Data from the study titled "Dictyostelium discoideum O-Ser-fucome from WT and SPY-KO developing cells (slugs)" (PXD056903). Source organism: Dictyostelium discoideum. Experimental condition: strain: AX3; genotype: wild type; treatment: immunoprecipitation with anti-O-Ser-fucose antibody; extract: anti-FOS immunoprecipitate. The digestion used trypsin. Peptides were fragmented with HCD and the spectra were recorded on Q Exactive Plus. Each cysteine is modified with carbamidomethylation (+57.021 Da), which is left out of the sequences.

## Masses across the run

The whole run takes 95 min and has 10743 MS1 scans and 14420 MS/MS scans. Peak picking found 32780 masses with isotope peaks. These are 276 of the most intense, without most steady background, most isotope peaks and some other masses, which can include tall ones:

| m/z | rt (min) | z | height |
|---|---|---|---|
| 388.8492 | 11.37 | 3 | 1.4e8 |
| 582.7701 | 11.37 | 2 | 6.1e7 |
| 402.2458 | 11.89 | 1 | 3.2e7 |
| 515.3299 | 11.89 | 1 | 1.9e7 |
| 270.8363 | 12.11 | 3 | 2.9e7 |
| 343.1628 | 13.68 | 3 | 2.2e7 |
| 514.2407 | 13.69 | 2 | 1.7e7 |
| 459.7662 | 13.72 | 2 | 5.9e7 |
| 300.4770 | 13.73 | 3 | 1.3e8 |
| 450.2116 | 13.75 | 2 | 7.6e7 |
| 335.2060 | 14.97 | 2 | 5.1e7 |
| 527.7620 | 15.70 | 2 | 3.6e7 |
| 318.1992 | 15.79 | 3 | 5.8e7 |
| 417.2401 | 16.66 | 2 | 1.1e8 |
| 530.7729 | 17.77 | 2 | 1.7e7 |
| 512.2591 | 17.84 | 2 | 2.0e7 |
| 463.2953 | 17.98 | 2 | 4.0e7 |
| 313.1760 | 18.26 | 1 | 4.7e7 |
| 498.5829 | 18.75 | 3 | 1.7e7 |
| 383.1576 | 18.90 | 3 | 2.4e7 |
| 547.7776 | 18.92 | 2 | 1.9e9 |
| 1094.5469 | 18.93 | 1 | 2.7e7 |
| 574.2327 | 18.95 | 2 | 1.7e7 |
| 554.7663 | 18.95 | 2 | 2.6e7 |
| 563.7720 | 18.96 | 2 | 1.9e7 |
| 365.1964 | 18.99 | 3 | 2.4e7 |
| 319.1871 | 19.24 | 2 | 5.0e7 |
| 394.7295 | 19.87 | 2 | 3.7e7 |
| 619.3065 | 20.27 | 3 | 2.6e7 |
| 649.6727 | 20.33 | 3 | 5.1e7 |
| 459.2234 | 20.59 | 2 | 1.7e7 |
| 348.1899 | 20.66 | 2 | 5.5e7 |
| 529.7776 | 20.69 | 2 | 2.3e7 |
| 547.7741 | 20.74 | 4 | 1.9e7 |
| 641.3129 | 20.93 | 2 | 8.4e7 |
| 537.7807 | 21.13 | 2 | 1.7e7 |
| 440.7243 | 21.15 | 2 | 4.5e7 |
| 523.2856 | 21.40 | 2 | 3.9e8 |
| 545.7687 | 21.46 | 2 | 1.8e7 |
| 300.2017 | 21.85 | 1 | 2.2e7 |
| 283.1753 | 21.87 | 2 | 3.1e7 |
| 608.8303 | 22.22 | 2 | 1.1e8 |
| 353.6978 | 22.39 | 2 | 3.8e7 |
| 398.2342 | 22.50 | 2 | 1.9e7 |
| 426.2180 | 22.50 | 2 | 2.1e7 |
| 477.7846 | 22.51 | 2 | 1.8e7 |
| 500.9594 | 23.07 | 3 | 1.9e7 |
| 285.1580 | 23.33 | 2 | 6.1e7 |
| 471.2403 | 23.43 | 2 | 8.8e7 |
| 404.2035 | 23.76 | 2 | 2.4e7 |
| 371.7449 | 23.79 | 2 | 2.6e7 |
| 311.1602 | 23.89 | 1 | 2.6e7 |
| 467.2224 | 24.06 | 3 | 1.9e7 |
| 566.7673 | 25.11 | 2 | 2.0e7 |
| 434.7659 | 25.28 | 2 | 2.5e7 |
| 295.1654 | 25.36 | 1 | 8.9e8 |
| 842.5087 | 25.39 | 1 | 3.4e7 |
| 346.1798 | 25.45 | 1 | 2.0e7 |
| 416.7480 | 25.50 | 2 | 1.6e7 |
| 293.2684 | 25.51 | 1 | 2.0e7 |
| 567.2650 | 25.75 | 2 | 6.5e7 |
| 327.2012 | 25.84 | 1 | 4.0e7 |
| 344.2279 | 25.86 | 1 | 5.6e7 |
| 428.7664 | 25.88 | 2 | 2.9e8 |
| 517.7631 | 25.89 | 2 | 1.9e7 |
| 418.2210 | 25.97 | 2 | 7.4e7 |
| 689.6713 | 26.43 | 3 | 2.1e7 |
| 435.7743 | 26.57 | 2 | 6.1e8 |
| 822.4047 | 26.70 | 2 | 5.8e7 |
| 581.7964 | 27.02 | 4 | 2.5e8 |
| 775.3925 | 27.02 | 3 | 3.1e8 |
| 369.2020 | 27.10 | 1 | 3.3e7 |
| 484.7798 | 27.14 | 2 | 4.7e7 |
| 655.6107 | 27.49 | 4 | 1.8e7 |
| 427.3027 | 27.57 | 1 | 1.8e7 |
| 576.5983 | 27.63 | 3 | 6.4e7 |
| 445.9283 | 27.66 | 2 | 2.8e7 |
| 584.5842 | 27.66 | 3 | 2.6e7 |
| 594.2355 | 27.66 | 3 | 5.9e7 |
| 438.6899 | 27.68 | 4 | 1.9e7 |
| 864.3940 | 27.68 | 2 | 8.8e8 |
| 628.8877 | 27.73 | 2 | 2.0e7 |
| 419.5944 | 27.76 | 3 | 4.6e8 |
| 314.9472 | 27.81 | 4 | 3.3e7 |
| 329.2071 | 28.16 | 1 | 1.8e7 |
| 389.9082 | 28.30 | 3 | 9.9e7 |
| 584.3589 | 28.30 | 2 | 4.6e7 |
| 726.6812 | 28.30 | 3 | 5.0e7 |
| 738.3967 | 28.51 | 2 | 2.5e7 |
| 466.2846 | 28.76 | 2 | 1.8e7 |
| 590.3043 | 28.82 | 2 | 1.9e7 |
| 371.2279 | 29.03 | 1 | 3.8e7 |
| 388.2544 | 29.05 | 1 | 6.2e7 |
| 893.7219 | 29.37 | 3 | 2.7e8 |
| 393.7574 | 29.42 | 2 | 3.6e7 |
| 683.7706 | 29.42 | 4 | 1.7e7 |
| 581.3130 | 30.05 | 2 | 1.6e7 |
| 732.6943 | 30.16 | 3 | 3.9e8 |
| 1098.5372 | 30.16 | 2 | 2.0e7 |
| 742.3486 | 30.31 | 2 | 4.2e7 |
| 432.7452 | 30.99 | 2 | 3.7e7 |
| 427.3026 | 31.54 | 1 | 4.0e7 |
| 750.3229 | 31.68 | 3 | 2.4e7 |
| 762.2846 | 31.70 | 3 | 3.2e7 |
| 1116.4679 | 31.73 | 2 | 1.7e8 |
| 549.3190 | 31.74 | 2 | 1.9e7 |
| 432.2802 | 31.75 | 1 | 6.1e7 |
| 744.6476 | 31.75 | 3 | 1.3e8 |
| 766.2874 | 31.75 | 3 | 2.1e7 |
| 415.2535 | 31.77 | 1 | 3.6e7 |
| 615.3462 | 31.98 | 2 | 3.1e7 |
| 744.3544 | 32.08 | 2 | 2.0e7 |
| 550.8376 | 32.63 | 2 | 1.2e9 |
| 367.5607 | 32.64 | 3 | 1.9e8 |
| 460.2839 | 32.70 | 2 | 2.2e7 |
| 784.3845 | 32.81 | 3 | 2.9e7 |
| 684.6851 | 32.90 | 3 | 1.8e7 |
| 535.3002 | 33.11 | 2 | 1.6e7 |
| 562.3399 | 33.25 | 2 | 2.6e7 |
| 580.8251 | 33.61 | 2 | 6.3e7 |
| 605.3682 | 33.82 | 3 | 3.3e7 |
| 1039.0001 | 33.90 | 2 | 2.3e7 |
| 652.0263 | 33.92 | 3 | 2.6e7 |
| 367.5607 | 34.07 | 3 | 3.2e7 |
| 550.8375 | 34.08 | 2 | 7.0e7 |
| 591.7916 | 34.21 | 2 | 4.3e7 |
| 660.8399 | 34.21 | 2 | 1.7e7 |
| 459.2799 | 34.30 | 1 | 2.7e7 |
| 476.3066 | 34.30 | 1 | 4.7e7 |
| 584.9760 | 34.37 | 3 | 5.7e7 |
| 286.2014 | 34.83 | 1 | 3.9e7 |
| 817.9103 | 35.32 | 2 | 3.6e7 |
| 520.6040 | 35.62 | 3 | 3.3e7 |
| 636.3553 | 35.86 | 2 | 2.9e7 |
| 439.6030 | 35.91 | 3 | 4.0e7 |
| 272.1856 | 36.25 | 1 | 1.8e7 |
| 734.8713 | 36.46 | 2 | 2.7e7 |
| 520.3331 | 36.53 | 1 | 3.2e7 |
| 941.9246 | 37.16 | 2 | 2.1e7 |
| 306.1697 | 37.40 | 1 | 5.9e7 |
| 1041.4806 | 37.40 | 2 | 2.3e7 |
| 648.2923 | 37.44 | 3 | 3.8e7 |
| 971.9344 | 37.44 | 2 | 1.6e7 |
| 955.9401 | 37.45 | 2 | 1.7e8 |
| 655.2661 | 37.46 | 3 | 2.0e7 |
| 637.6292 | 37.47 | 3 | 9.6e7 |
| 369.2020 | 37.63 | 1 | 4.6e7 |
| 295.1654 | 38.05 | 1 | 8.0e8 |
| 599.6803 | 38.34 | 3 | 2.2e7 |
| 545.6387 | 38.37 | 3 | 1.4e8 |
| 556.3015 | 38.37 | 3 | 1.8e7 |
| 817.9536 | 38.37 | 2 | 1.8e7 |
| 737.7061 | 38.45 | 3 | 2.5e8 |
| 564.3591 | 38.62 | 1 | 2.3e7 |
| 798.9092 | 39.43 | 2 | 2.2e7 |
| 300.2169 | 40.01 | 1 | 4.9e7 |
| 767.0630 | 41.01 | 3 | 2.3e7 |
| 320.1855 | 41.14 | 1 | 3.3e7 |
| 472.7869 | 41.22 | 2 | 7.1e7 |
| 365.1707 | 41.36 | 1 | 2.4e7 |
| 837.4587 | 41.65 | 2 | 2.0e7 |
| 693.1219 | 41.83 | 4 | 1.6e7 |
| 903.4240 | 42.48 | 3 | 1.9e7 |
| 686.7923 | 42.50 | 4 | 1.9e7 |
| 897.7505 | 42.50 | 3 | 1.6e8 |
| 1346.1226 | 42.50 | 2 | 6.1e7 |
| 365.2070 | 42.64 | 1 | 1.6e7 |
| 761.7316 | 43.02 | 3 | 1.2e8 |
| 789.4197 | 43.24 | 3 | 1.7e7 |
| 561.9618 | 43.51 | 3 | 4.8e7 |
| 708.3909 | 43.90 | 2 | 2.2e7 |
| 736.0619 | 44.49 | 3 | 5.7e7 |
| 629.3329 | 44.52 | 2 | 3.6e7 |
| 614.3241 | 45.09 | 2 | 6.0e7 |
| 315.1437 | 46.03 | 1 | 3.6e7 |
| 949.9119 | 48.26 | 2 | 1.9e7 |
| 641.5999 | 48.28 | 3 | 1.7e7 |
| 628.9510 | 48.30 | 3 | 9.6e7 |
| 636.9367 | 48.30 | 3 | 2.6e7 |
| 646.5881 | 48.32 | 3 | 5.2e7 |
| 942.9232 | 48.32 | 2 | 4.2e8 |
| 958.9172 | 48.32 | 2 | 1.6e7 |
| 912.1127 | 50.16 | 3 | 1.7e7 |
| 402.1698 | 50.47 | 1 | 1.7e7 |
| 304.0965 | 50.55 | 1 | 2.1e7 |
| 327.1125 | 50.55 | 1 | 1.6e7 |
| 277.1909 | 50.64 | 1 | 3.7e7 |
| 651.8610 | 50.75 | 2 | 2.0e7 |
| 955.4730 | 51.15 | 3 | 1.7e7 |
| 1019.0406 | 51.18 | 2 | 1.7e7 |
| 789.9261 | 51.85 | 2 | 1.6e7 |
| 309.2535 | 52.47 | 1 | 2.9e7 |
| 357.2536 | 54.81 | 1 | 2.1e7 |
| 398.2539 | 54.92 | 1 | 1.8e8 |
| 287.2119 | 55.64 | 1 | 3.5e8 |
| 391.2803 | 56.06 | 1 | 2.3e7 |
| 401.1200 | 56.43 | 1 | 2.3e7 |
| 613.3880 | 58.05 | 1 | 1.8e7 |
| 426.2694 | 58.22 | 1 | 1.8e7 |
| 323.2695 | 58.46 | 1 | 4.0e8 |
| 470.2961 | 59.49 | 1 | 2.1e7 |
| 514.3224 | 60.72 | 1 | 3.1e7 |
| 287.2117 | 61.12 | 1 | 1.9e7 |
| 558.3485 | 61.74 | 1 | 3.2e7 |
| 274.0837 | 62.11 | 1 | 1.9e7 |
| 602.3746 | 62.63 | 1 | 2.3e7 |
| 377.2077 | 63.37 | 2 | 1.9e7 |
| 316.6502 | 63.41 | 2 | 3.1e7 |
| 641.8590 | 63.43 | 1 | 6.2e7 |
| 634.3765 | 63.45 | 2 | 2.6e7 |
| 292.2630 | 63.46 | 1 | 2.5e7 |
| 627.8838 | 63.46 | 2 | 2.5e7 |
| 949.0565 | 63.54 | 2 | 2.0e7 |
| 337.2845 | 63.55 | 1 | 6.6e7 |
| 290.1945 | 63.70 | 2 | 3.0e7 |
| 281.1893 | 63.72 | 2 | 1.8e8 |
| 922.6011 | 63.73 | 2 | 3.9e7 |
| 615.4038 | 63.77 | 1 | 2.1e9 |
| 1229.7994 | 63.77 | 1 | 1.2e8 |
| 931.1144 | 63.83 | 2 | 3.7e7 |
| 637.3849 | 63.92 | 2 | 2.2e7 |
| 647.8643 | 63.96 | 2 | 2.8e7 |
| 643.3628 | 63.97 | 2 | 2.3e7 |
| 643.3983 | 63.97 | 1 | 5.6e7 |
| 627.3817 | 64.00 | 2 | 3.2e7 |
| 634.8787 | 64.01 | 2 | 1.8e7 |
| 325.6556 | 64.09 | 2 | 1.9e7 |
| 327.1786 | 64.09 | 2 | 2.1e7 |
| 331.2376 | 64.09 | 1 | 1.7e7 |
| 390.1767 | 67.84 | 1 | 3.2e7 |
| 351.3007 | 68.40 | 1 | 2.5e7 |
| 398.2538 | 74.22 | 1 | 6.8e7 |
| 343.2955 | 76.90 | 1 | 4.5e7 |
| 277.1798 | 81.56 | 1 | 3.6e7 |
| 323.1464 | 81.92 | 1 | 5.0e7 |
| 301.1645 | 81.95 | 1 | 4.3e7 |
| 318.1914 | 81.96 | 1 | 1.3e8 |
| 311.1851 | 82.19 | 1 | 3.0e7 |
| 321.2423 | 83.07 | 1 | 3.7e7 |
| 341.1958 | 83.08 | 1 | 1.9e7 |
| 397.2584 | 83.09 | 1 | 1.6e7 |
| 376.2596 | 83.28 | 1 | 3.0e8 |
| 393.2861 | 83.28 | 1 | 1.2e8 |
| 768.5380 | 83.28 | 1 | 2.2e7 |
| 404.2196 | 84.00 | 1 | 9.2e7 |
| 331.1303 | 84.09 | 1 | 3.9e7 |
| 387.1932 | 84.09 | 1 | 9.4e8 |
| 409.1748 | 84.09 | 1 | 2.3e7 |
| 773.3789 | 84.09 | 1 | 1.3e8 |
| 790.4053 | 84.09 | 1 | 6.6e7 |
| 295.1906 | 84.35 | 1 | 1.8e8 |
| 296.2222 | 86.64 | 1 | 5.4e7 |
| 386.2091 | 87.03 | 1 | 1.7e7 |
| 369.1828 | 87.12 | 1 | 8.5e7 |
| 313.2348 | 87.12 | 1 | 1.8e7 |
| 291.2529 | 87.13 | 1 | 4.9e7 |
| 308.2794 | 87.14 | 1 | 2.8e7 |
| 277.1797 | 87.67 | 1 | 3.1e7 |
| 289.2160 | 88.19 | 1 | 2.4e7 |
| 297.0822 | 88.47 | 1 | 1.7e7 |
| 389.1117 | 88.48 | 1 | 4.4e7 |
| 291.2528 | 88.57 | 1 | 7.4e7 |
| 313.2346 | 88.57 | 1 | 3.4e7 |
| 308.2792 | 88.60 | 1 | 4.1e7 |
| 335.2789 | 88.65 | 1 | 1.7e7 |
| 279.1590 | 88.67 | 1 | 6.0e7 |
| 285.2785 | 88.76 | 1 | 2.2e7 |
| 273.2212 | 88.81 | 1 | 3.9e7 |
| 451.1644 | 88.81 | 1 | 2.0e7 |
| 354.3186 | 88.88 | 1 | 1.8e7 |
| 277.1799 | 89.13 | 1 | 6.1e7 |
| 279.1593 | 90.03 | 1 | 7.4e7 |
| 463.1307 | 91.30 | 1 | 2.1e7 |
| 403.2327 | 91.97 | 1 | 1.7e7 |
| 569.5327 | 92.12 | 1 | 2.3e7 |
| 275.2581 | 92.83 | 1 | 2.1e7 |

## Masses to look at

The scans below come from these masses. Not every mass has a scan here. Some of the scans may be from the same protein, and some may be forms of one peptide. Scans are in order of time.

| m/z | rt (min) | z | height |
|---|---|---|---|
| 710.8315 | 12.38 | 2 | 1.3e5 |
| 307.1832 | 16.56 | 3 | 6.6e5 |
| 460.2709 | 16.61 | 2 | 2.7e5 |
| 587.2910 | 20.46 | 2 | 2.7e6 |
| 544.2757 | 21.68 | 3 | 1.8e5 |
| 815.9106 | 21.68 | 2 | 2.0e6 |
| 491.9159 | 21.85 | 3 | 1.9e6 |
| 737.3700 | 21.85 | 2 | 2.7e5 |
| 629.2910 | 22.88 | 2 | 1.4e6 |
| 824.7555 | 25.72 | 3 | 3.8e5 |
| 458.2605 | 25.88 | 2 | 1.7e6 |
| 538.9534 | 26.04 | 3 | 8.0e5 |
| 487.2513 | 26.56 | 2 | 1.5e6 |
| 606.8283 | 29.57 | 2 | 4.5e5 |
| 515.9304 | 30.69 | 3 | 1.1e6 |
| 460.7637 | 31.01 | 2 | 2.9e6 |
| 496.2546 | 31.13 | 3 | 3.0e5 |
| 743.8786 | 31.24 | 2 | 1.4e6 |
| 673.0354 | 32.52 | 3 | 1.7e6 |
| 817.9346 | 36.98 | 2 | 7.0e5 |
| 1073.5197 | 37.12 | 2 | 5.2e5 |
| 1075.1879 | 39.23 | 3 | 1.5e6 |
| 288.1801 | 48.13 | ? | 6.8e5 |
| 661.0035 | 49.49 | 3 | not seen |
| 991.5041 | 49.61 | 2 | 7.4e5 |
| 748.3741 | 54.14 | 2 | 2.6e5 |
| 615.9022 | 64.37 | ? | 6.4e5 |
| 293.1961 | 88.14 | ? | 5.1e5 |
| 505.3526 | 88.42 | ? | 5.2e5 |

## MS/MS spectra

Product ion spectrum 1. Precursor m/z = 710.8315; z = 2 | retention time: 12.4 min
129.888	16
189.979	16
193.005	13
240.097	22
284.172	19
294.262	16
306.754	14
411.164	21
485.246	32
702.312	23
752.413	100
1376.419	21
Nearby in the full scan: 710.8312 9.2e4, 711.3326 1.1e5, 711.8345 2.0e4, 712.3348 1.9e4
Annotation: 752.413 (y7) | 485.246 (y4) | 702.312 (parent-NH3 2+) | 240.097 (b2) | 411.164 (b4) | 284.172 (y2)
First choice: [Gln->pyro-Glu]-QQNGNGSPAVNSHK (fairly high)

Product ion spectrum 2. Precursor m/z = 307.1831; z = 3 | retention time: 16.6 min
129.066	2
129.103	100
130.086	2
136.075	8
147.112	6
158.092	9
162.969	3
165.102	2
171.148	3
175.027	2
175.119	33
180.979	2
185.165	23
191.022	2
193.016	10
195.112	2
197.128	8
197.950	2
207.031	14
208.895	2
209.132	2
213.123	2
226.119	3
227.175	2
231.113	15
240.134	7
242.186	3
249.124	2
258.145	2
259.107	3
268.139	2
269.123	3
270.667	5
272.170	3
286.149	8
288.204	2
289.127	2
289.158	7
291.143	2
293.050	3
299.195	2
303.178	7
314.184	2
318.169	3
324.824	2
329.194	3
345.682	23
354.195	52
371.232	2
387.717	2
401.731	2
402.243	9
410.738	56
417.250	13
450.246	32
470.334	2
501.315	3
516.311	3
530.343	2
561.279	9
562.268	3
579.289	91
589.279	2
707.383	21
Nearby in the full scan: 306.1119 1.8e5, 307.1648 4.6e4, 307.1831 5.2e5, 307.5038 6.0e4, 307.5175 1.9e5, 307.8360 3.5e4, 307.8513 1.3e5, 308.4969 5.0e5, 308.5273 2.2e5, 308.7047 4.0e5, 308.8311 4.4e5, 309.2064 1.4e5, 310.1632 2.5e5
Annotation: 579.289 (y4) | 410.738 (y6 2+) | 354.195 (y5 2+) | 175.119 (y1) | 450.246 (y3) | 185.165 (a2) | 345.682 (y5-NH3 2+) | 707.383 (y5) | 561.279 (y4-H2O) | 158.092 (y1-NH3) | 286.149 (y2-NH3) | 303.178 (y2) | 240.134 (int KE-H2O) | 562.268 (y4-NH3) | 242.186 (int IK) | 371.232 (int IKE) | 258.145 (int KE) | 401.731 (y6-H2O 2+)
First choice: VIKEFQR (high)

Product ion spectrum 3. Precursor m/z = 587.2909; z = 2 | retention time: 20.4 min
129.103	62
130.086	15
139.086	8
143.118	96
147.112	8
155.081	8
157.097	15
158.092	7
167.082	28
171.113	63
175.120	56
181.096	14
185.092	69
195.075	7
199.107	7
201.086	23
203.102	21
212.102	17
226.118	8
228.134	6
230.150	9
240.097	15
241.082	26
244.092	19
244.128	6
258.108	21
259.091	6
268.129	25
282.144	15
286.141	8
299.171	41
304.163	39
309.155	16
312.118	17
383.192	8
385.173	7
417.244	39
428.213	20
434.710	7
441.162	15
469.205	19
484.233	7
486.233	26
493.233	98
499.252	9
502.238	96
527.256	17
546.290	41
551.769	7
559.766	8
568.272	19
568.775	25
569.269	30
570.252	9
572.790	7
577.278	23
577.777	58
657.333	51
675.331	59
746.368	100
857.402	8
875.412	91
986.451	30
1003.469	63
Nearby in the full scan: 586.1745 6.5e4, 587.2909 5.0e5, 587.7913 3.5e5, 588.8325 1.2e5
Annotation: 746.368 (y6) | 493.233 (y8-H2O 2+) | 502.238 (y8 2+) | 143.118 (a2) | 875.412 (y7) | 1003.469 (y8) | 171.113 (b2) | 675.331 (y5) | 175.120 (y1) | 546.290 (y4) | 299.171 (b3) | 417.244 (y3) | 304.163 (y2) | 986.451 (y8-NH3) | 241.082 (int EE-H2O) | 201.086 (int EA) | 258.108 (int QE) | 428.213 (b4) | 282.144 (b3-NH3) | 240.097 (int QE-H2O) | 499.252 (b5) | 857.402 (y7-H2O) | 551.769 (y9 2+) | 158.092 (y1-NH3) | 228.134 (int VQ) | 259.091 (int EE)
First choice: AVQEAEEIER (high)

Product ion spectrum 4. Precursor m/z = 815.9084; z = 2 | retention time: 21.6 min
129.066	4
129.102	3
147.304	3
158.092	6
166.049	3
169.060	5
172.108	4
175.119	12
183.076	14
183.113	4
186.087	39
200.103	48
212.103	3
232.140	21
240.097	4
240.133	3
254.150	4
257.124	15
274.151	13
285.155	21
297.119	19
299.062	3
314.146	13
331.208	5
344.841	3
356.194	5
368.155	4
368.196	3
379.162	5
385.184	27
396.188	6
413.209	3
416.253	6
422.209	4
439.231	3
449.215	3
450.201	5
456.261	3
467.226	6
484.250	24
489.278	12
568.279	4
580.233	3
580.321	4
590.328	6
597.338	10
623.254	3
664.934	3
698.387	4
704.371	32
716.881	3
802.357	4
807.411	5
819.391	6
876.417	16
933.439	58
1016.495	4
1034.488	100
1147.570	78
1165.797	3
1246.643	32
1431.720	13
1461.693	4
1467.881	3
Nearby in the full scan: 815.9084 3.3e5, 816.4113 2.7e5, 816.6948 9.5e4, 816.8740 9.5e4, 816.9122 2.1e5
Annotation: 1034.488 (y11) | 1147.570 (y12) | 933.439 (y10) | 200.103 (b2) | 186.087 (int QG) | 1246.643 (y13) | 704.371 (y7) | 385.184 (b4) | 484.250 (b5) | 285.155 (int GQV) | 232.140 (y2) | 876.417 (y9) | 257.124 (b3) | 183.076 (b2-NH3) | 1431.720 (y15) | 314.146 (int QGQ) | 489.278 (y5) | 175.119 (y1) | 597.338 (b6) | 819.391 (y8) | 467.226 (y10 2+) | 158.092 (y1-NH3) | 590.328 (y6) | 331.208 (y3) | 368.155 (b4-NH3) | 698.387 (b7) | 240.097 (b3-NH3) | 172.108 (a2)
First choice: AQGQVITGGDNTGTVGR (high)

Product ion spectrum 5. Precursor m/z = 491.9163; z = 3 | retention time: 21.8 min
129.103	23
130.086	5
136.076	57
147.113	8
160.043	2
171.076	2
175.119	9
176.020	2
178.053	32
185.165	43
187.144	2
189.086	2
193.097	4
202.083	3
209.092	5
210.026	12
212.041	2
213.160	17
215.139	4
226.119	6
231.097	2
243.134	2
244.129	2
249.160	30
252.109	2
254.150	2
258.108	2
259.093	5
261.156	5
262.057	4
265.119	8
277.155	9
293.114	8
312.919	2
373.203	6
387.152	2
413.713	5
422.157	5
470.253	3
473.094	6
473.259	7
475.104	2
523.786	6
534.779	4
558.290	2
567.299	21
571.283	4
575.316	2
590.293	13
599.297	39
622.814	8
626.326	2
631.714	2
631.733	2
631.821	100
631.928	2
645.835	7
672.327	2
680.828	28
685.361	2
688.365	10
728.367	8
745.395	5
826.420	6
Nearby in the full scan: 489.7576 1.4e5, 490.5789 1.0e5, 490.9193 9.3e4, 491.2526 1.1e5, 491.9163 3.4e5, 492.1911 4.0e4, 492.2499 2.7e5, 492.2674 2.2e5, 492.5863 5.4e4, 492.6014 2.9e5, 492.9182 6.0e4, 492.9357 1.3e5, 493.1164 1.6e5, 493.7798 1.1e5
Annotation: 136.076 (immonium Y) | 599.297 (y10 2+) | 249.160 (a2) | 680.828 (y11 2+) | 129.103 (y1-H2O) | 590.293 (y10-H2O 2+) | 277.155 (b2) | 147.113 (y1) | 826.420 (y7) | 422.157 (int YEE) | 413.713 (y7 2+) | 130.086 (y1-NH3) | 261.156 (y2) | 534.779 (y9 2+) | 470.253 (y8 2+) | 575.316 (y5) | 244.129 (y2-NH3) | 672.327 (y6-NH3) | 558.290 (y5-NH3)
First choice: LYEEIHNSNLNK (high)

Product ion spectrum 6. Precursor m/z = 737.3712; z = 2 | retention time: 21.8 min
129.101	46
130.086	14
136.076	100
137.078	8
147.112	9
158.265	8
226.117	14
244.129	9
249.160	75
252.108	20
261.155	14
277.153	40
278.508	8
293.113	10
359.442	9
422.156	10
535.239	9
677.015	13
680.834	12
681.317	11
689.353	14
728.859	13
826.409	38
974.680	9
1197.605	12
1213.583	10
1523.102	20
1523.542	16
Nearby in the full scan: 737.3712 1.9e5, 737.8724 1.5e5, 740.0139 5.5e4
Same neutral mass as scan 5, at another charge and at about the same time. The peaks in common include that scan's b2, y1, y2, y7 and y11 2+.
Annotation: 136.076 (immonium Y) | 249.160 (a2) | 129.101 (y1-H2O) | 277.153 (b2) | 826.409 (y7) | 252.108 (int HN) | 689.353 (y6) | 130.086 (y1-NH3) | 261.155 (y2) | 728.859 (parent-NH3 2+) | 680.834 (y11 2+) | 422.156 (int YEE) | 293.113 (int YE) | 1213.583 (b10) | 535.239 (b4) | 147.112 (y1) | 244.129 (y2-NH3) | 137.078 (immonium Y iso1)
First choice: LYEEIHNSNLNK (high)

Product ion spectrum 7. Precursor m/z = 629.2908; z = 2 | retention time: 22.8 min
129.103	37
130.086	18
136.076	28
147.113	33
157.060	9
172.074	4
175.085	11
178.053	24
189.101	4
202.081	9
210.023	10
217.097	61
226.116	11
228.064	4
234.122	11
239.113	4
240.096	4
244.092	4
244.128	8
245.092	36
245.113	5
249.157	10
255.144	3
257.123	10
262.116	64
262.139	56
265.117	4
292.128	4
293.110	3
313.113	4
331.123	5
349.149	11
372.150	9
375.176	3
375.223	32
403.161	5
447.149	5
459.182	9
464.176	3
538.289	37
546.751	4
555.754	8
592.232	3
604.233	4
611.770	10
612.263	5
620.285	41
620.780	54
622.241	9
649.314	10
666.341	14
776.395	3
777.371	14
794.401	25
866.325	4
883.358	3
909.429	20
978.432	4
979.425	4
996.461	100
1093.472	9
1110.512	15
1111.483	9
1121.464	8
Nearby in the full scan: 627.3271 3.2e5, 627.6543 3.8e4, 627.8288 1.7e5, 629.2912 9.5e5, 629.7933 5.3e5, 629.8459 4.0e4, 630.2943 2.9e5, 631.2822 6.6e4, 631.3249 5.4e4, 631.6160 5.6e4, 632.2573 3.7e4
Annotation: 996.461 (b8) | 262.116 (b2) | 262.139 (y2) | 620.780 (parent-NH3 2+) | 620.285 (parent-H2O 2+) | 538.289 (y4) | 129.103 (y1-H2O) | 245.092 (b2-NH3) | 147.113 (y1) | 375.223 (y3) | 136.076 (immonium Y) | 794.401 (y6) | 909.429 (y7) | 130.086 (y1-NH3) | 1110.512 (y9) | 666.341 (y5) | 777.371 (y6-NH3) | 234.122 (a2) | 349.149 (b3) | 257.123 (int QQ) | 649.314 (y5-NH3) | 459.182 (int SDQQ) | 1111.483 (b9) | 1093.472 (b9-H2O) | 202.081 (int NS) | 372.150 (int DQQ) | 244.128 (y2-H2O) | 555.754 (y9 2+) | 245.113 (y2-NH3) | 447.149 (b4-NH3) | 331.123 (int SDQ) | 313.113 (int SDQ-H2O) | 979.425 (b8-NH3) | 978.432 (b8-H2O) | 244.092 (int DQ) | 546.751 (y9-H2O 2+) | 866.325 (b7-NH3) | 292.128 (int QY) | 592.232 (b5) | 776.395 (y6-H2O) | 464.176 (b4) | 883.358 (b7)
First choice: FNSDQQYIDK (high)

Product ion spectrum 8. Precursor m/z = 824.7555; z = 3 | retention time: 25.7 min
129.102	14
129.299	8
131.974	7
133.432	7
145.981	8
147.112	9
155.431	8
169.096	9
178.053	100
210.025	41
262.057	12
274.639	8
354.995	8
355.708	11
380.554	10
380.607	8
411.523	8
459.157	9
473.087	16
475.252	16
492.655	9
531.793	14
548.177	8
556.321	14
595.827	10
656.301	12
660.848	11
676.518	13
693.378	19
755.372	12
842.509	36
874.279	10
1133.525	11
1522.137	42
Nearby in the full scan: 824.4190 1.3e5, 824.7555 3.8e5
Annotation: 693.378 (b6) | 475.252 (b8 2+) | 531.793 (b9 2+) | 129.102 (y1-H2O) | 556.321 (b5) | 656.301 (y5) | 595.827 (b10 2+) | 147.112 (y1)
First choice: RLQSAHQQLQEQSPAIYQSMK picked at isotope +1 (fairly high)

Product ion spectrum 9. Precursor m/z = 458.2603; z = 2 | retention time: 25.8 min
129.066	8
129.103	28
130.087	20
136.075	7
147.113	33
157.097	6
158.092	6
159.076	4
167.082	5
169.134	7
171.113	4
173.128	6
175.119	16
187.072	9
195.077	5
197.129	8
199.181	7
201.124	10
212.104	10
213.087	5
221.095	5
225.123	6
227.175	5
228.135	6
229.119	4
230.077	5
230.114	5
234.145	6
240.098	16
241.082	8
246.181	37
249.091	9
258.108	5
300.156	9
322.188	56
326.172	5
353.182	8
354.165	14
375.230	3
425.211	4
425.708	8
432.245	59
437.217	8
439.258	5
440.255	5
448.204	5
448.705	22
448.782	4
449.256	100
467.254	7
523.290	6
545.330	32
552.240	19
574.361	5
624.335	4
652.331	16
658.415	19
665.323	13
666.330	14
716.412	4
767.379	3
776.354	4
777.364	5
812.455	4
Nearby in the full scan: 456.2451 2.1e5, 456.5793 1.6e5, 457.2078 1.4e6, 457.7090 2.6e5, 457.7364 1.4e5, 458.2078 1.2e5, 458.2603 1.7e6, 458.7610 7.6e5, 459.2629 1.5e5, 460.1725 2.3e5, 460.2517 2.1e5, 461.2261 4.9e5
Annotation: 449.256 (parent-H2O 2+) | 432.245 (y4) | 246.181 (y2) | 147.113 (y1) | 545.330 (y5) | 129.103 (y1-H2O) | 130.087 (y1-NH3) | 658.415 (y6) | 652.331 (b6-H2O) | 240.098 (b2-H2O) | 354.165 (b3-NH3) | 201.124 (int EV-CO) | 187.072 (int GE) | 300.156 (int LGE) | 241.082 (b2-NH3) | 353.182 (b3-H2O) | 199.181 (int LL-CO) | 467.254 (b4-NH3) | 523.290 (b5-H2O) | 227.175 (int LL) | 258.108 (b2) | 230.114 (a2) | 229.119 (int EV) | 159.076 (int GE-CO) | 171.113 (int LG)
First choice: QELLGEVK (high)

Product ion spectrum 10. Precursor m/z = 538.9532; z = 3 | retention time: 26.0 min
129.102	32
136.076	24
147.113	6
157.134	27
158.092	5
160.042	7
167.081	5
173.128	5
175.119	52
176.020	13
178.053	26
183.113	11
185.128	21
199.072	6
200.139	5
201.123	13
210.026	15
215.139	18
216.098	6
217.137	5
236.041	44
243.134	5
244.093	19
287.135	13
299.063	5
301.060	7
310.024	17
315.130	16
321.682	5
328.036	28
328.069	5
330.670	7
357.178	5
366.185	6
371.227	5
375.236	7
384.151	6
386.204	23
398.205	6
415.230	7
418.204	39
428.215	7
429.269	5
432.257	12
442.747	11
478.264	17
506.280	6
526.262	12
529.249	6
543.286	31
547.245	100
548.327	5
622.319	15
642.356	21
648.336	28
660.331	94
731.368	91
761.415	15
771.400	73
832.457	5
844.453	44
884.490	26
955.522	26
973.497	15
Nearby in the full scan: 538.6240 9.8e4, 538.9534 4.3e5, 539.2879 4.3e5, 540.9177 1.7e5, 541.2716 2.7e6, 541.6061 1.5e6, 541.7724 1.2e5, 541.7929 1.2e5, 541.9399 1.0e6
Annotation: 547.245 (y4) | 660.331 (y5) | 731.368 (y6) | 771.400 (b7) | 175.119 (y1) | 844.453 (y7) | 418.204 (y3) | 543.286 (b5) | 157.134 (int IA-CO) | 955.522 (b9) | 884.490 (b8) | 386.204 (b7 2+) | 185.128 (int IA) | 642.356 (b6) | 244.093 (int EN) | 215.139 (int EI-CO) | 478.264 (b9 2+) | 973.497 (y8) | 287.135 (y2-NH3) | 526.262 (b5-NH3) | 442.747 (b8 2+) | 415.230 (b4) | 330.670 (y5 2+) | 428.215 (int ALEN) | 398.205 (b4-NH3) | 216.098 (int EN-CO) | 366.185 (y6 2+) | 243.134 (int EI) | 321.682 (b6 2+) | 158.092 (y1-NH3) | 357.178 (y6-H2O 2+)
First choice: KSAQQVEIALENER (high)

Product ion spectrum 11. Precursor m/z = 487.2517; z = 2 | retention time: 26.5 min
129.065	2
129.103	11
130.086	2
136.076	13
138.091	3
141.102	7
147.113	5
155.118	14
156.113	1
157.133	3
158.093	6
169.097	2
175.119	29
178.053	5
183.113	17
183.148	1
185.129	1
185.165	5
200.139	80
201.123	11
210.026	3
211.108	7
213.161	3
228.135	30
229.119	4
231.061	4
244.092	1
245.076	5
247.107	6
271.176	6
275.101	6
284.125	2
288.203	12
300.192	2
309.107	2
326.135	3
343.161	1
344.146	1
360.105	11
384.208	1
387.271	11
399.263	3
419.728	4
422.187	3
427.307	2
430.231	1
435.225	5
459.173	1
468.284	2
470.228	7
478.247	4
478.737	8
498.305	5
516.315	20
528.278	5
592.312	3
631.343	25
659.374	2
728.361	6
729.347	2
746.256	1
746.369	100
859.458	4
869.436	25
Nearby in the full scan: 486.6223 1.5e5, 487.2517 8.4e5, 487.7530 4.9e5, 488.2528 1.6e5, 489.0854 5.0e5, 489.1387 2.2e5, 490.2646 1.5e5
Annotation: 746.369 (y6) | 200.139 (a2) | 228.135 (b2) | 175.119 (y1) | 631.343 (y5) | 516.315 (y4) | 288.203 (y2) | 387.271 (y3) | 201.123 (int LD-CO) | 360.105 (int DDE) | 478.737 (parent-NH3 2+) | 211.108 (b2-NH3) | 158.093 (y1-NH3) | 728.361 (y6-H2O) | 271.176 (y2-NH3) | 185.165 (int VI-CO) | 245.076 (int DE) | 498.305 (y4-H2O) | 229.119 (int LD) | 478.247 (parent-H2O 2+) | 231.061 (int DD) | 859.458 (y7) | 213.161 (int VI) | 326.135 (b3-NH3) | 729.347 (y6-NH3) | 344.146 (int LDD) | 343.161 (b3) | 459.173 (int DDEV) | 430.231 (y7 2+)
First choice: NLDDEVIR (high)

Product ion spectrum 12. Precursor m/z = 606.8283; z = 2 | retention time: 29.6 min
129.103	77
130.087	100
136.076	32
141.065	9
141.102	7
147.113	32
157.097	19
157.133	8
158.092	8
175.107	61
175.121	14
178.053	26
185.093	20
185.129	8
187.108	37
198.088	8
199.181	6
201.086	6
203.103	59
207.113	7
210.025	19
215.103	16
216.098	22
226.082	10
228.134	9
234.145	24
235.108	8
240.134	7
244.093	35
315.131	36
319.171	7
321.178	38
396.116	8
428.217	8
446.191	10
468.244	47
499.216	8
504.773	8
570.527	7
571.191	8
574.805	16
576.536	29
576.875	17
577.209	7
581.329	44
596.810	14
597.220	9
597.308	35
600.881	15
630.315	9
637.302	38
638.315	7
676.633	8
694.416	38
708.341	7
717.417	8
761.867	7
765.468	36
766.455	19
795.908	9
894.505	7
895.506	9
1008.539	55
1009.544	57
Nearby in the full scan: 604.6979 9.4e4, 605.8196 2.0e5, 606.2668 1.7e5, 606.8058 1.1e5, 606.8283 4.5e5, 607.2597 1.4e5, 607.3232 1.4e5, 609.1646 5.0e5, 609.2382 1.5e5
Annotation: 130.087 (y1-NH3) | 129.103 (y1-H2O) | 175.107 (a2) | 203.103 (b2) | 1009.544 (y9 iso1) | 1008.539 (y9) | 468.244 (y4) | 581.329 (y5) | 694.416 (y6) | 321.178 (y3) | 315.131 (int NEA) | 597.308 (parent-NH3 2+) | 244.093 (int NE) | 147.113 (y1) | 234.145 (y2) | 216.098 (int TN) | 185.093 (b2-H2O) | 596.810 (parent-H2O 2+) | 226.082 (int NE-H2O) | 446.191 (b4) | 895.506 (y8 iso1) | 630.315 (b6) | 499.216 (b5-H2O) | 428.217 (int NEAI) | 185.129 (int AI) | 198.088 (int TN-H2O) | 235.108 (int FS) | 157.133 (int AI-CO) | 504.773 (y9 2+) | 894.505 (y8) | 207.113 (int FS-CO) | 201.086 (int EA)
First choice: TTNEAIIFSSK picked at isotope +2 (fairly high)

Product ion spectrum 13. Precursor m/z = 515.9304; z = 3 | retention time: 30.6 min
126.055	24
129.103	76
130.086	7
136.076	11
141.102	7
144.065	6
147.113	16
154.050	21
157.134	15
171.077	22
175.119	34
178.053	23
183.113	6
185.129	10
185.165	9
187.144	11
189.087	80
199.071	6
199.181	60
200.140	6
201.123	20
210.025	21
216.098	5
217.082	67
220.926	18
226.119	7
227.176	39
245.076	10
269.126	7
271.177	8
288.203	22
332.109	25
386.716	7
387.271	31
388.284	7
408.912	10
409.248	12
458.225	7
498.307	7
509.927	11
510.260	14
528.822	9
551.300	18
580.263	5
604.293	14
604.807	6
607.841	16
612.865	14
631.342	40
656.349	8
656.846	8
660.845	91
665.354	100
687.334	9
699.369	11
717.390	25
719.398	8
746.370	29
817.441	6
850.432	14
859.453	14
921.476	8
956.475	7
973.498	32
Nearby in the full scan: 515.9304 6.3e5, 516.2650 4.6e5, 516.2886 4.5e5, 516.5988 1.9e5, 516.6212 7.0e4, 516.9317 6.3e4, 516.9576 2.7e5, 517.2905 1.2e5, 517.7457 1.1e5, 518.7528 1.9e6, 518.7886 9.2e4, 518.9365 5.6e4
Compared with scan 11, this peptide measures about 572.28 Da heavier. Recurring here: scan 11's y1, y2, y3, y5, y6 and y7.
Annotation: 665.354 (y11 2+) | 189.087 (a2) | 217.082 (b2) | 631.342 (y5) | 175.119 (y1) | 973.498 (y8) | 387.271 (y3) | 746.370 (y6) | 332.109 (b3) | 288.203 (y2) | 551.300 (y9 2+) | 607.841 (y10 2+) | 859.453 (y7) | 510.260 (parent-NH3 3+) | 509.927 (parent-H2O 3+) | 245.076 (int ED) | 687.334 (b6) | 656.846 (y11-NH3 2+) | 271.177 (y2-NH3) | 656.349 (y11-H2O 2+) | 956.475 (y8-NH3) | 458.225 (b8 2+) | 498.307 (y4-H2O) | 199.071 (b2-H2O) | 580.263 (b10 2+)
First choice: SEDLKNLDDEVIR (high)

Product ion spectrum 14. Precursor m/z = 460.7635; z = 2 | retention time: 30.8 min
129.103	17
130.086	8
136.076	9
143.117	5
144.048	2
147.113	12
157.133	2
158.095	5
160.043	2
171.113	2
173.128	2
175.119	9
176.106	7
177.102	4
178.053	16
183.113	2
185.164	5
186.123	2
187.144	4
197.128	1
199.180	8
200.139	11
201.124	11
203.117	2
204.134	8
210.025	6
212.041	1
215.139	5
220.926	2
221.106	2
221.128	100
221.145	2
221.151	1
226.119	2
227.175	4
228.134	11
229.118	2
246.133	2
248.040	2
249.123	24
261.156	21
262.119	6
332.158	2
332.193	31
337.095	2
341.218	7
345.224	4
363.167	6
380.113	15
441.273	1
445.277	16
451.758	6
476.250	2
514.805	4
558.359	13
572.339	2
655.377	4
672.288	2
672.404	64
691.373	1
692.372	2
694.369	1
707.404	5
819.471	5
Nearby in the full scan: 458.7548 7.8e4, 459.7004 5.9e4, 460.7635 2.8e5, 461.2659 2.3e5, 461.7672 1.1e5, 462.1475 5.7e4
Annotation: 221.128 (a2) | 672.404 (y7) | 332.193 (y4) | 249.123 (b2) | 261.156 (y3) | 129.103 (y1-H2O) | 445.277 (y5) | 558.359 (y6) | 147.113 (y1) | 228.134 (int NL) | 200.139 (int NL-CO) | 204.134 (y2) | 199.180 (int LI-CO) | 130.086 (y1-NH3) | 341.218 (int NLI) | 363.167 (b3) | 262.119 (int FN) | 451.758 (parent-H2O 2+) | 819.471 (y8) | 655.377 (y7-NH3) | 227.175 (int LI) | 186.123 (y2-H2O) | 476.250 (b4)
First choice: TFNLIAGGK (high)

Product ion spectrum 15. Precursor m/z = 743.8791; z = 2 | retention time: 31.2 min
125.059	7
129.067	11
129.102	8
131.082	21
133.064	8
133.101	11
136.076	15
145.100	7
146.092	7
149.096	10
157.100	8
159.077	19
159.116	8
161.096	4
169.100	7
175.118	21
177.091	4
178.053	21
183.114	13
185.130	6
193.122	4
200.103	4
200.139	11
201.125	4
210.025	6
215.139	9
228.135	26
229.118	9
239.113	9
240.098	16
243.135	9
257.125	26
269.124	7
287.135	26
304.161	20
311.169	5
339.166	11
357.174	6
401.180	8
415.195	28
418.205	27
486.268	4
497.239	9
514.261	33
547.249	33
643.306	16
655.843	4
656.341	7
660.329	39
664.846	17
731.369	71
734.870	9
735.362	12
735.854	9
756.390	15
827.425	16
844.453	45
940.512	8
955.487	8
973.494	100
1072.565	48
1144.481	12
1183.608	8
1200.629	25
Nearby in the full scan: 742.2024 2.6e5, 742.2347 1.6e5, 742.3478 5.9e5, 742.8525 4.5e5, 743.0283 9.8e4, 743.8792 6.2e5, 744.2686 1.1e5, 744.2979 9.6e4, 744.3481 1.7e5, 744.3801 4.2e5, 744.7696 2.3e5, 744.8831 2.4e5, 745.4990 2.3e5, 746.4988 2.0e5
Relative to scan 10, this peptide measures about 128.09 Da lighter. Recurring here: that scan's y1, y3, y4, y5, y6, y7 and y8. Shifted by that mass: that scan's b4 to 287.135 (b3 here), b5 to 415.195 (b4 here), b6 to 514.261 (b5 here), b7 to 643.306 (b6 here), b8 to 756.390 (b7 here).
Annotation: 973.494 (y8) | 731.369 (y6) | 1072.565 (y9) | 844.453 (y7) | 660.329 (y5) | 514.261 (b5) | 547.249 (y4) | 415.195 (b4) | 418.205 (y3) | 228.135 (int QV) | 257.125 (int QQ) | 287.135 (b3) | 1200.629 (y10) | 131.082 (a2) | 175.118 (y1) | 304.161 (y2) | 159.077 (b2) | 664.846 (y11 2+) | 827.425 (b8) | 643.306 (b6) | 756.390 (b7) | 735.362 (parent-NH3 2+) | 339.166 (int QVE-H2O) | 200.139 (int QV-CO) | 734.870 (parent-H2O 2+) | 215.139 (int EI-CO) | 243.135 (int EI) | 229.118 (int VE) | 497.239 (b5-NH3) | 1183.608 (b11) | 401.180 (y3-NH3) | 955.487 (y8-H2O) | 940.512 (b9) | 269.124 (b3-H2O) | 185.130 (int IA) | 357.174 (int QVE) | 200.103 (int AQ) | 486.268 (a5) | 201.125 (int VE-CO) | 655.843 (y11-H2O 2+)
First choice: SAQQVEIALENER (high)

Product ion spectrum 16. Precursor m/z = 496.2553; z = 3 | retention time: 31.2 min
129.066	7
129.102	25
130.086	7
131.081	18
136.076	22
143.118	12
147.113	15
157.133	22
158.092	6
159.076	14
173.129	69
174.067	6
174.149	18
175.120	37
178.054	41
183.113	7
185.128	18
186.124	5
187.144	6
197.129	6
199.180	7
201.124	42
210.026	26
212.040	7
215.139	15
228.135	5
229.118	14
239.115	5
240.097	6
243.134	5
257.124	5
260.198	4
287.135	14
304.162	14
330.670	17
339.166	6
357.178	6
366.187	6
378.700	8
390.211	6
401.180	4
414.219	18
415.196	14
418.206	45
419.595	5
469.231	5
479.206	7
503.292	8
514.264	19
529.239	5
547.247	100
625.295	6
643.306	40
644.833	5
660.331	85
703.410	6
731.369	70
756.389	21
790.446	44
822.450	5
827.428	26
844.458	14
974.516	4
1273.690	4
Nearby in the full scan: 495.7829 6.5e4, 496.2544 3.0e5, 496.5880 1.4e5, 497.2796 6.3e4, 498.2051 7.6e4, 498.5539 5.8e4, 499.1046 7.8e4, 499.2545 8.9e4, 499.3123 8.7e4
Same neutral mass as scan 15, at another charge and at about the same time. The peaks in common include scan 15's b8, y1, y2, y3, y4, y5, y6 and y7.
Annotation: 547.247 (y4) | 660.331 (y5) | 731.369 (y6) | 418.206 (y3) | 201.124 (int VE-CO) | 643.306 (b6) | 175.120 (y1) | 827.428 (b8) | 157.133 (int IA-CO) | 756.389 (b7) | 514.264 (b5) | 414.219 (y7-NH3 2+) | 185.128 (int IA) | 131.081 (a2) | 330.670 (y5 2+) | 215.139 (int EI-CO) | 229.118 (int VE) | 159.076 (b2) | 415.196 (b4) | 844.458 (y7) | 287.135 (b3) | 304.162 (y2) | 625.295 (b6-H2O) | 357.178 (int QVE) | 158.092 (y1-NH3) | 366.187 (y6 2+) | 339.166 (int QVE-H2O) | 243.134 (int EI) | 529.239 (y4-H2O) | 257.124 (int QQ) | 228.135 (int QV) | 401.180 (y3-NH3)
First choice: SAQQVEIALENER (high)

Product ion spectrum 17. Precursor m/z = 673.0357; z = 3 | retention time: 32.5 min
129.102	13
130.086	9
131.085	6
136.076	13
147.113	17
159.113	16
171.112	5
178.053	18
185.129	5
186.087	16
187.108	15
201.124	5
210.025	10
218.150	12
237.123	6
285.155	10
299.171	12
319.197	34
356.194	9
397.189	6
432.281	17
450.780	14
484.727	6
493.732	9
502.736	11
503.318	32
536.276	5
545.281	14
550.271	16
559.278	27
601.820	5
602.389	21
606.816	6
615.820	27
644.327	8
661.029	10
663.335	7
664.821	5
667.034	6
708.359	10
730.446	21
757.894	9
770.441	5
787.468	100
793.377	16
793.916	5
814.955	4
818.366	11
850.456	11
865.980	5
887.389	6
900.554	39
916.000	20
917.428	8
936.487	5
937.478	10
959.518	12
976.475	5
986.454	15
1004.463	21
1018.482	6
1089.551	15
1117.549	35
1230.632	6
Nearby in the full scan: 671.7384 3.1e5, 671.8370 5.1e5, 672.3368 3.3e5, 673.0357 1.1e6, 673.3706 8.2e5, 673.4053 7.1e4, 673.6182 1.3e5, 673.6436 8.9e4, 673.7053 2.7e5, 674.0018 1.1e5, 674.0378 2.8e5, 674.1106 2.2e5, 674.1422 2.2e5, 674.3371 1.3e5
Annotation: 787.468 (y8) | 900.554 (y9) | 1117.549 (b10) | 319.197 (y3) | 503.318 (y5) | 615.820 (b11 2+) | 559.278 (b10 2+) | 730.446 (y7) | 1004.463 (b9) | 602.389 (y6) | 916.000 (y17 2+) | 432.281 (y4) | 147.113 (y1) | 550.271 (b10-H2O 2+) | 186.087 (int GQ) | 159.113 (a2) | 1089.551 (a10) | 187.108 (b2) | 986.454 (b9-H2O) | 450.780 (y9 2+) | 129.102 (y1-H2O) | 299.171 (int IGQ) | 218.150 (y2) | 959.518 (y18 2+) | 502.736 (b9 2+) | 708.359 (b13 2+) | 285.155 (int GQV) | 493.732 (b9-H2O 2+) | 757.894 (b14 2+) | 130.086 (y1-NH3) | 356.194 (int GQVA) | 644.327 (b12 2+) | 917.428 (b8) | 606.816 (b11-H2O 2+) | 1230.632 (b11) | 667.034 (parent-H2O 3+) | 201.124 (y2-NH3) | 976.475 (a9) | 770.441 (y8-NH3) | 171.112 (int IG) | 185.129 (int AI) | 814.955 (y15 2+)
First choice: VSTTDRQESIIGQVAITAK (high)

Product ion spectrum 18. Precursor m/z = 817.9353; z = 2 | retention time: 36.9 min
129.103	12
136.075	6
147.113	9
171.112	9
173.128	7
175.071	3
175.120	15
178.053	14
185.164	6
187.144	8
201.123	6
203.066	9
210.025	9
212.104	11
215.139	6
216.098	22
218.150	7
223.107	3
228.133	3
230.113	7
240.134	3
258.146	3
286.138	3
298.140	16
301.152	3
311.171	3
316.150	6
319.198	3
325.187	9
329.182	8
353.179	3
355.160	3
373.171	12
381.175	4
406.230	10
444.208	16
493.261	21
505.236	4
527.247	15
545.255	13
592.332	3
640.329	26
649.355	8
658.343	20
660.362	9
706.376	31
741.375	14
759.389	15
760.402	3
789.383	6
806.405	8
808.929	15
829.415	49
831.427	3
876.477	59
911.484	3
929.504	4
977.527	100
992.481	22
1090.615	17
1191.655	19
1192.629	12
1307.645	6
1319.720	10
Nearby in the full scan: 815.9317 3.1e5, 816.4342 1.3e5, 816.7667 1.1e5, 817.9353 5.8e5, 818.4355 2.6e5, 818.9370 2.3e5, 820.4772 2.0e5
Annotation: 977.527 (y11) | 876.477 (y10) | 706.376 (y8) | 640.329 (b7-H2O) | 493.261 (y5) | 658.343 (b7) | 1191.655 (y13) | 1090.615 (y12) | 444.208 (b5) | 298.140 (b3-H2O) | 808.929 (parent-H2O 2+) | 759.389 (b8) | 527.247 (b6-H2O) | 741.375 (b8-H2O) | 545.255 (b6) | 373.171 (b4) | 129.103 (y1-H2O) | 212.104 (int GAT-H2O) | 406.230 (y4) | 1319.720 (y15) | 171.112 (int LG) | 147.113 (y1) | 203.066 (b2) | 660.362 (y15 2+) | 187.144 (int TI-CO) | 649.355 (y7) | 329.182 (int SLGA) | 218.150 (y2) | 230.113 (int GAT) | 201.123 (y2-NH3) | 215.139 (int TI) | 316.150 (b3) | 929.504 (b10) | 258.146 (int SLG) | 319.198 (y3) | 175.071 (a2) | 240.134 (int SLG-H2O) | 228.133 (int GLG) | 355.160 (b4-H2O) | 911.484 (b10-H2O) | 301.152 (int GGVS) | 592.332 (y6)
First choice: DSLGATITGLGGVSSTAK (high)

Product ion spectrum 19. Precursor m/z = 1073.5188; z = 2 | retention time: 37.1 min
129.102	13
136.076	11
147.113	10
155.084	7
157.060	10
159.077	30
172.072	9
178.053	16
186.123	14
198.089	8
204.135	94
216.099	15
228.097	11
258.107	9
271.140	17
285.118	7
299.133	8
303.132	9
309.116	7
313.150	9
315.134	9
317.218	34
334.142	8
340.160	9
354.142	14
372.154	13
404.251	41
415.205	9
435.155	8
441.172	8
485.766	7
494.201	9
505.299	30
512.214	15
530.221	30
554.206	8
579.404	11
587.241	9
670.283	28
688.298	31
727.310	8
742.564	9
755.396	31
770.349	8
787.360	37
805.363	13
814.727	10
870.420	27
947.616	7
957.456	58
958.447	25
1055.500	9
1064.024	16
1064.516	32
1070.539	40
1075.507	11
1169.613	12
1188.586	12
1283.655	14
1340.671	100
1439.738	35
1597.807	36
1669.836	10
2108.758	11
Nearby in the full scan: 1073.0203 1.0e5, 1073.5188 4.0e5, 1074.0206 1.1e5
Annotation: 1340.671 (y13) | 204.135 (y2) | 957.456 (y9) | 404.251 (y4) | 1070.539 (y10) | 787.360 (b10-H2O) | 1597.807 (y16) | 1439.738 (y14) | 317.218 (y3) | 1064.516 (parent-NH3 2+) | 755.396 (y7) | 505.299 (y5) | 530.221 (b7-H2O) | 159.077 (b2) | 870.420 (y8) | 271.140 (int VGN) | 1064.024 (parent-H2O 2+) | 216.099 (b3) | 1283.655 (y12) | 186.123 (y2-H2O) | 805.363 (b10) | 129.102 (y1-H2O) | 372.154 (b5-H2O) | 1188.586 (b14) | 1169.613 (y11) | 136.076 (immonium Y) | 1075.507 (b13) | 147.113 (y1) | 303.132 (b4) | 172.072 (int GN) | 587.241 (b8-H2O) | 198.089 (b3-H2O) | 285.118 (b4-H2O)
First choice: TGGSSSAGTVGNVISDSYTSIGK picked at isotope +1 (high)

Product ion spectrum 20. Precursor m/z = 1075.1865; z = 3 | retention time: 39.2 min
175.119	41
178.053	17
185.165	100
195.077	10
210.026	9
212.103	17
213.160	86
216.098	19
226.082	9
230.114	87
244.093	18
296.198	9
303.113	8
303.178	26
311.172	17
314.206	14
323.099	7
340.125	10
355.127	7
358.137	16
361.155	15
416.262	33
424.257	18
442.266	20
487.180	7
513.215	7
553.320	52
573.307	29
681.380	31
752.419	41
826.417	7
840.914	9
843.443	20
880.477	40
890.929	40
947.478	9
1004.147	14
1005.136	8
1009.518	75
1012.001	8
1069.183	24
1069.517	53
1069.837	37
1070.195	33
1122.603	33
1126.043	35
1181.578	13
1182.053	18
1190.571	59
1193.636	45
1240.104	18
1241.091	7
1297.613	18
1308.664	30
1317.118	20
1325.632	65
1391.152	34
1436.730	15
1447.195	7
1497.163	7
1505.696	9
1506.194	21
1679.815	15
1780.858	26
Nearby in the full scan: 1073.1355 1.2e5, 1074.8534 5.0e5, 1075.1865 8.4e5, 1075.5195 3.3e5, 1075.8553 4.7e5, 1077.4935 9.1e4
Annotation: 185.165 (a2) | 230.114 (int TQ) | 213.160 (b2) | 1009.518 (y8) | 1325.632 (y23 2+) | 1190.571 (y20 2+) | 1069.517 (parent-NH3 3+ iso1) | 553.320 (y4) | 1193.636 (y10) | 752.419 (y6) | 175.119 (y1) | 880.477 (y7) | 890.929 (y15 2+) | 1126.043 (y19 2+) | 1391.152 (y24 2+) | 416.262 (y3) | 1122.603 (y9) | 681.380 (y5) | 1308.664 (y11) | 573.307 (b5) | 303.178 (y2) | 1780.858 (y15) | 1069.183 (parent-NH3 3+) | 1506.194 (y26 2+ iso1) | 843.443 (b8) | 1317.118 (y23-NH3 2+) | 442.266 (b4) | 216.098 (int TN) | 424.257 (b4-H2O) | 1240.104 (y21 2+) | 1182.053 (y20-NH3 2+) | 244.093 (int EN) | 212.103 (int TQ-H2O) | 358.137 (int ENN) | 1436.730 (y12) | 361.155 (int TQM) | 1679.815 (y14) | 314.206 (b3) | 340.125 (int ENN-H2O) | 226.082 (int EN-H2O) | 947.478 (y16 2+) | 1505.696 (y26 2+) | 296.198 (b3-H2O) | 303.113 (int MGN) | 1012.001 (y17 2+) | 826.417 (b8-NH3) | 487.180 (int ENNE)
First choice: IVTQMGNVENNEITNEQDAIEQAQHLQR picked at isotope +1 (high)

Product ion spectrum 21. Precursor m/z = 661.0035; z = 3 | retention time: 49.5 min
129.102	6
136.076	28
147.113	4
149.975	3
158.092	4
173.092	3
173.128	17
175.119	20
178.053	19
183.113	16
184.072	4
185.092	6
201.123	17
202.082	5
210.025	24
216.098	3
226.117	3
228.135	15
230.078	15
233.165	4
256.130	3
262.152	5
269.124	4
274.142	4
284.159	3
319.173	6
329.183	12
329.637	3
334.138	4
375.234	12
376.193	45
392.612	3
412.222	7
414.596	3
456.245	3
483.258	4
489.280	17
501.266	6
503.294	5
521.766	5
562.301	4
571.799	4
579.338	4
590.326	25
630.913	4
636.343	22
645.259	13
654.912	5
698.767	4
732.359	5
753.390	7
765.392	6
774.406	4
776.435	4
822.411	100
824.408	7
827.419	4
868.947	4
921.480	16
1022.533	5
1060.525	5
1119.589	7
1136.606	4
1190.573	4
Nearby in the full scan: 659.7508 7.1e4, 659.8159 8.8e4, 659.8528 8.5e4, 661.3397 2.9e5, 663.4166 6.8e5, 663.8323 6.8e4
Annotation: 822.411 (y8) | 376.193 (y4) | 636.343 (y6) | 175.119 (y1) | 201.123 (int VT) | 489.280 (y5) | 173.128 (int VT-CO) | 921.480 (y9) | 183.113 (int VT-H2O) | 228.135 (b3) | 329.183 (b4) | 412.222 (b5-H2O) | 501.266 (b6) | 765.392 (y7) | 319.173 (y3) | 262.152 (y2) | 1022.533 (y10) | 732.359 (y15-NH3 2+) | 202.082 (int GGS) | 1060.525 (b12) | 158.092 (y1-NH3) | 334.138 (int GEF) | 1190.573 (y12-NH3) | 774.406 (b9) | 827.419 (b10-H2O) | 184.072 (int GGS-H2O) | 274.142 (int TTA) | 483.258 (b6-H2O) | 256.130 (int TTA-H2O) | 173.092 (int TA) | 216.098 (int NT)
First choice: GAVTTASSVANTVGEFLGGSR (high)

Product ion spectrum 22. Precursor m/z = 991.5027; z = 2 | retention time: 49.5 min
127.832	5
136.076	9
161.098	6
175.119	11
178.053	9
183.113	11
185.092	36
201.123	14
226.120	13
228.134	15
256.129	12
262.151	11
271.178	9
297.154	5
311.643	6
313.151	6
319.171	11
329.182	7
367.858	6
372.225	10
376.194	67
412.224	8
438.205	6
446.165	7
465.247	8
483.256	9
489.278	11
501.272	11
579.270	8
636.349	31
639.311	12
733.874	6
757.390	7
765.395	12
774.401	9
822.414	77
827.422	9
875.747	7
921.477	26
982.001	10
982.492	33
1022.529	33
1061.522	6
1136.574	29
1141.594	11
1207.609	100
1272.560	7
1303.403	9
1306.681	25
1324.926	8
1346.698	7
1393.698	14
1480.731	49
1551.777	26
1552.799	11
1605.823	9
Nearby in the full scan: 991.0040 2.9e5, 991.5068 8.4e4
Annotation: 1207.609 (y12) | 822.414 (y8) | 376.194 (y4) | 1480.731 (y15) | 982.492 (parent-NH3 2+) | 1022.529 (y10) | 636.349 (y6) | 1136.574 (y11) | 1551.777 (y16) | 921.477 (y9) | 1306.681 (y13) | 228.134 (b3) | 1393.698 (y14) | 201.123 (int VT) | 765.395 (y7) | 262.151 (y2) | 319.171 (y3) | 489.278 (y5) | 501.272 (b6) | 175.119 (y1) | 183.113 (int VT-H2O) | 1141.594 (b13-H2O) | 982.001 (parent-H2O 2+) | 774.401 (b9) | 1605.823 (b17) | 827.422 (b10-H2O) | 483.256 (b6-H2O) | 412.224 (b5-H2O) | 329.182 (b4)
First choice: GAVTTASSVANTVGEFLGGSR picked at isotope +1 (high)

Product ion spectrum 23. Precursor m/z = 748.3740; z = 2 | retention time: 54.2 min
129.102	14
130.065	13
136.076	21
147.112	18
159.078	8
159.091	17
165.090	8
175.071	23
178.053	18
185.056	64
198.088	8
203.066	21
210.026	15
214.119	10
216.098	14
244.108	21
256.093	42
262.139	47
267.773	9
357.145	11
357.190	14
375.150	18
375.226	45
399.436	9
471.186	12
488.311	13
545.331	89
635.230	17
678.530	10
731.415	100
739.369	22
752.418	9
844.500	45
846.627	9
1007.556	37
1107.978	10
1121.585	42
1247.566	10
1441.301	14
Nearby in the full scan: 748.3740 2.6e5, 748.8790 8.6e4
Annotation: 731.415 (y6) | 545.331 (y5) | 185.056 (b2-H2O) | 262.139 (y2) | 844.500 (y7) | 375.226 (y3) | 1121.585 (y9) | 256.093 (b3-H2O) | 1007.556 (y8) | 175.071 (a2) | 739.369 (parent-H2O 2+) | 244.108 (int WG) | 203.066 (b2) | 136.076 (immonium Y) | 375.150 (b4) | 147.112 (y1) | 635.230 (b6-NH3) | 159.091 (immonium W) | 129.102 (y1-H2O) | 216.098 (int TN) | 357.190 (int IWG) | 488.311 (y4) | 471.186 (b5-H2O) | 357.145 (b4-H2O) | 159.078 (int SA) | 198.088 (int TN-H2O)
First choice: DSATNYIWGLLDK (high)

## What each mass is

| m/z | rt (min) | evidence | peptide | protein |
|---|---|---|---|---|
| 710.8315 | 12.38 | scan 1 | [Gln->pyro-Glu]-QQNGNGSPAVNSHK | D7 |
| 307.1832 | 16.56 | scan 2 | VIKEFQR | D7 |
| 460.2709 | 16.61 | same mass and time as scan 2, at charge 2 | VIKEFQR | D7 |
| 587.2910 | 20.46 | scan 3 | AVQEAEEIER | D7 |
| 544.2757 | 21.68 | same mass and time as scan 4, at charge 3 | AQGQVITGGDNTGTVGR | D7 |
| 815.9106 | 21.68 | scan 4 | AQGQVITGGDNTGTVGR | D7 |
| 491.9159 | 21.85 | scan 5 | LYEEIHNSNLNK | D7 |
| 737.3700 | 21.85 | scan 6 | LYEEIHNSNLNK | D7 |
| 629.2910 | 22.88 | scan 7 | FNSDQQYIDK | D7 |
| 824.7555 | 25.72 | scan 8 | RLQSAHQQLQEQSPAIYQSMK picked at isotope +1 | D7 |
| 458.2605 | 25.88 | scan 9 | QELLGEVK | D7 |
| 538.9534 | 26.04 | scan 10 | KSAQQVEIALENER | D7 |
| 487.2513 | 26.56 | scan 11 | NLDDEVIR | D7 |
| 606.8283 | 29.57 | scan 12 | TTNEAIIFSSK picked at isotope +2 | D7 |
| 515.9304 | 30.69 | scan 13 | SEDLKNLDDEVIR | D7 |
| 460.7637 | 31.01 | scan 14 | TFNLIAGGK | D7 |
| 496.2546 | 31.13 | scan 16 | SAQQVEIALENER | D7 |
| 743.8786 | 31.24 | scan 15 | SAQQVEIALENER | D7 |
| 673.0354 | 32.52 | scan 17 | VSTTDRQESIIGQVAITAK | D7 |
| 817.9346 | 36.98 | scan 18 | DSLGATITGLGGVSSTAK | D7 |
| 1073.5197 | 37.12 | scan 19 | TGGSSSAGTVGNVISDSYTSIGK picked at isotope +1 | D7 |
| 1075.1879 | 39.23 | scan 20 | IVTQMGNVENNEITNEQDAIEQAQHLQR picked at isotope +1 | D7 |
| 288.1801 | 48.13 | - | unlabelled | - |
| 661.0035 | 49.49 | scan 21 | GAVTTASSVANTVGEFLGGSR | D7 |
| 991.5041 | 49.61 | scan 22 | GAVTTASSVANTVGEFLGGSR picked at isotope +1 | D7 |
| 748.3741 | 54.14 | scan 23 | DSATNYIWGLLDK | D7 |
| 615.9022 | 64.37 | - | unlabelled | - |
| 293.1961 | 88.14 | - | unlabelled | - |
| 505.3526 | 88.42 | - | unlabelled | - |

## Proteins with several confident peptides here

- Scans 1, 2, 3, 4, 5, 6, 7, 8, 9, 10, 11, 12, 13, 14, 15, 16, 17, 18, 19, 20, 21, 22 and 23: 20 peptides of cAMP-inducible prespore protein D7 (D7, P54682). These scans cover residues 71-78, 84-96, 166-213, 223-283, 324-342, 358-391, 576-589, 602-665 and 752-758 of its 850 residues.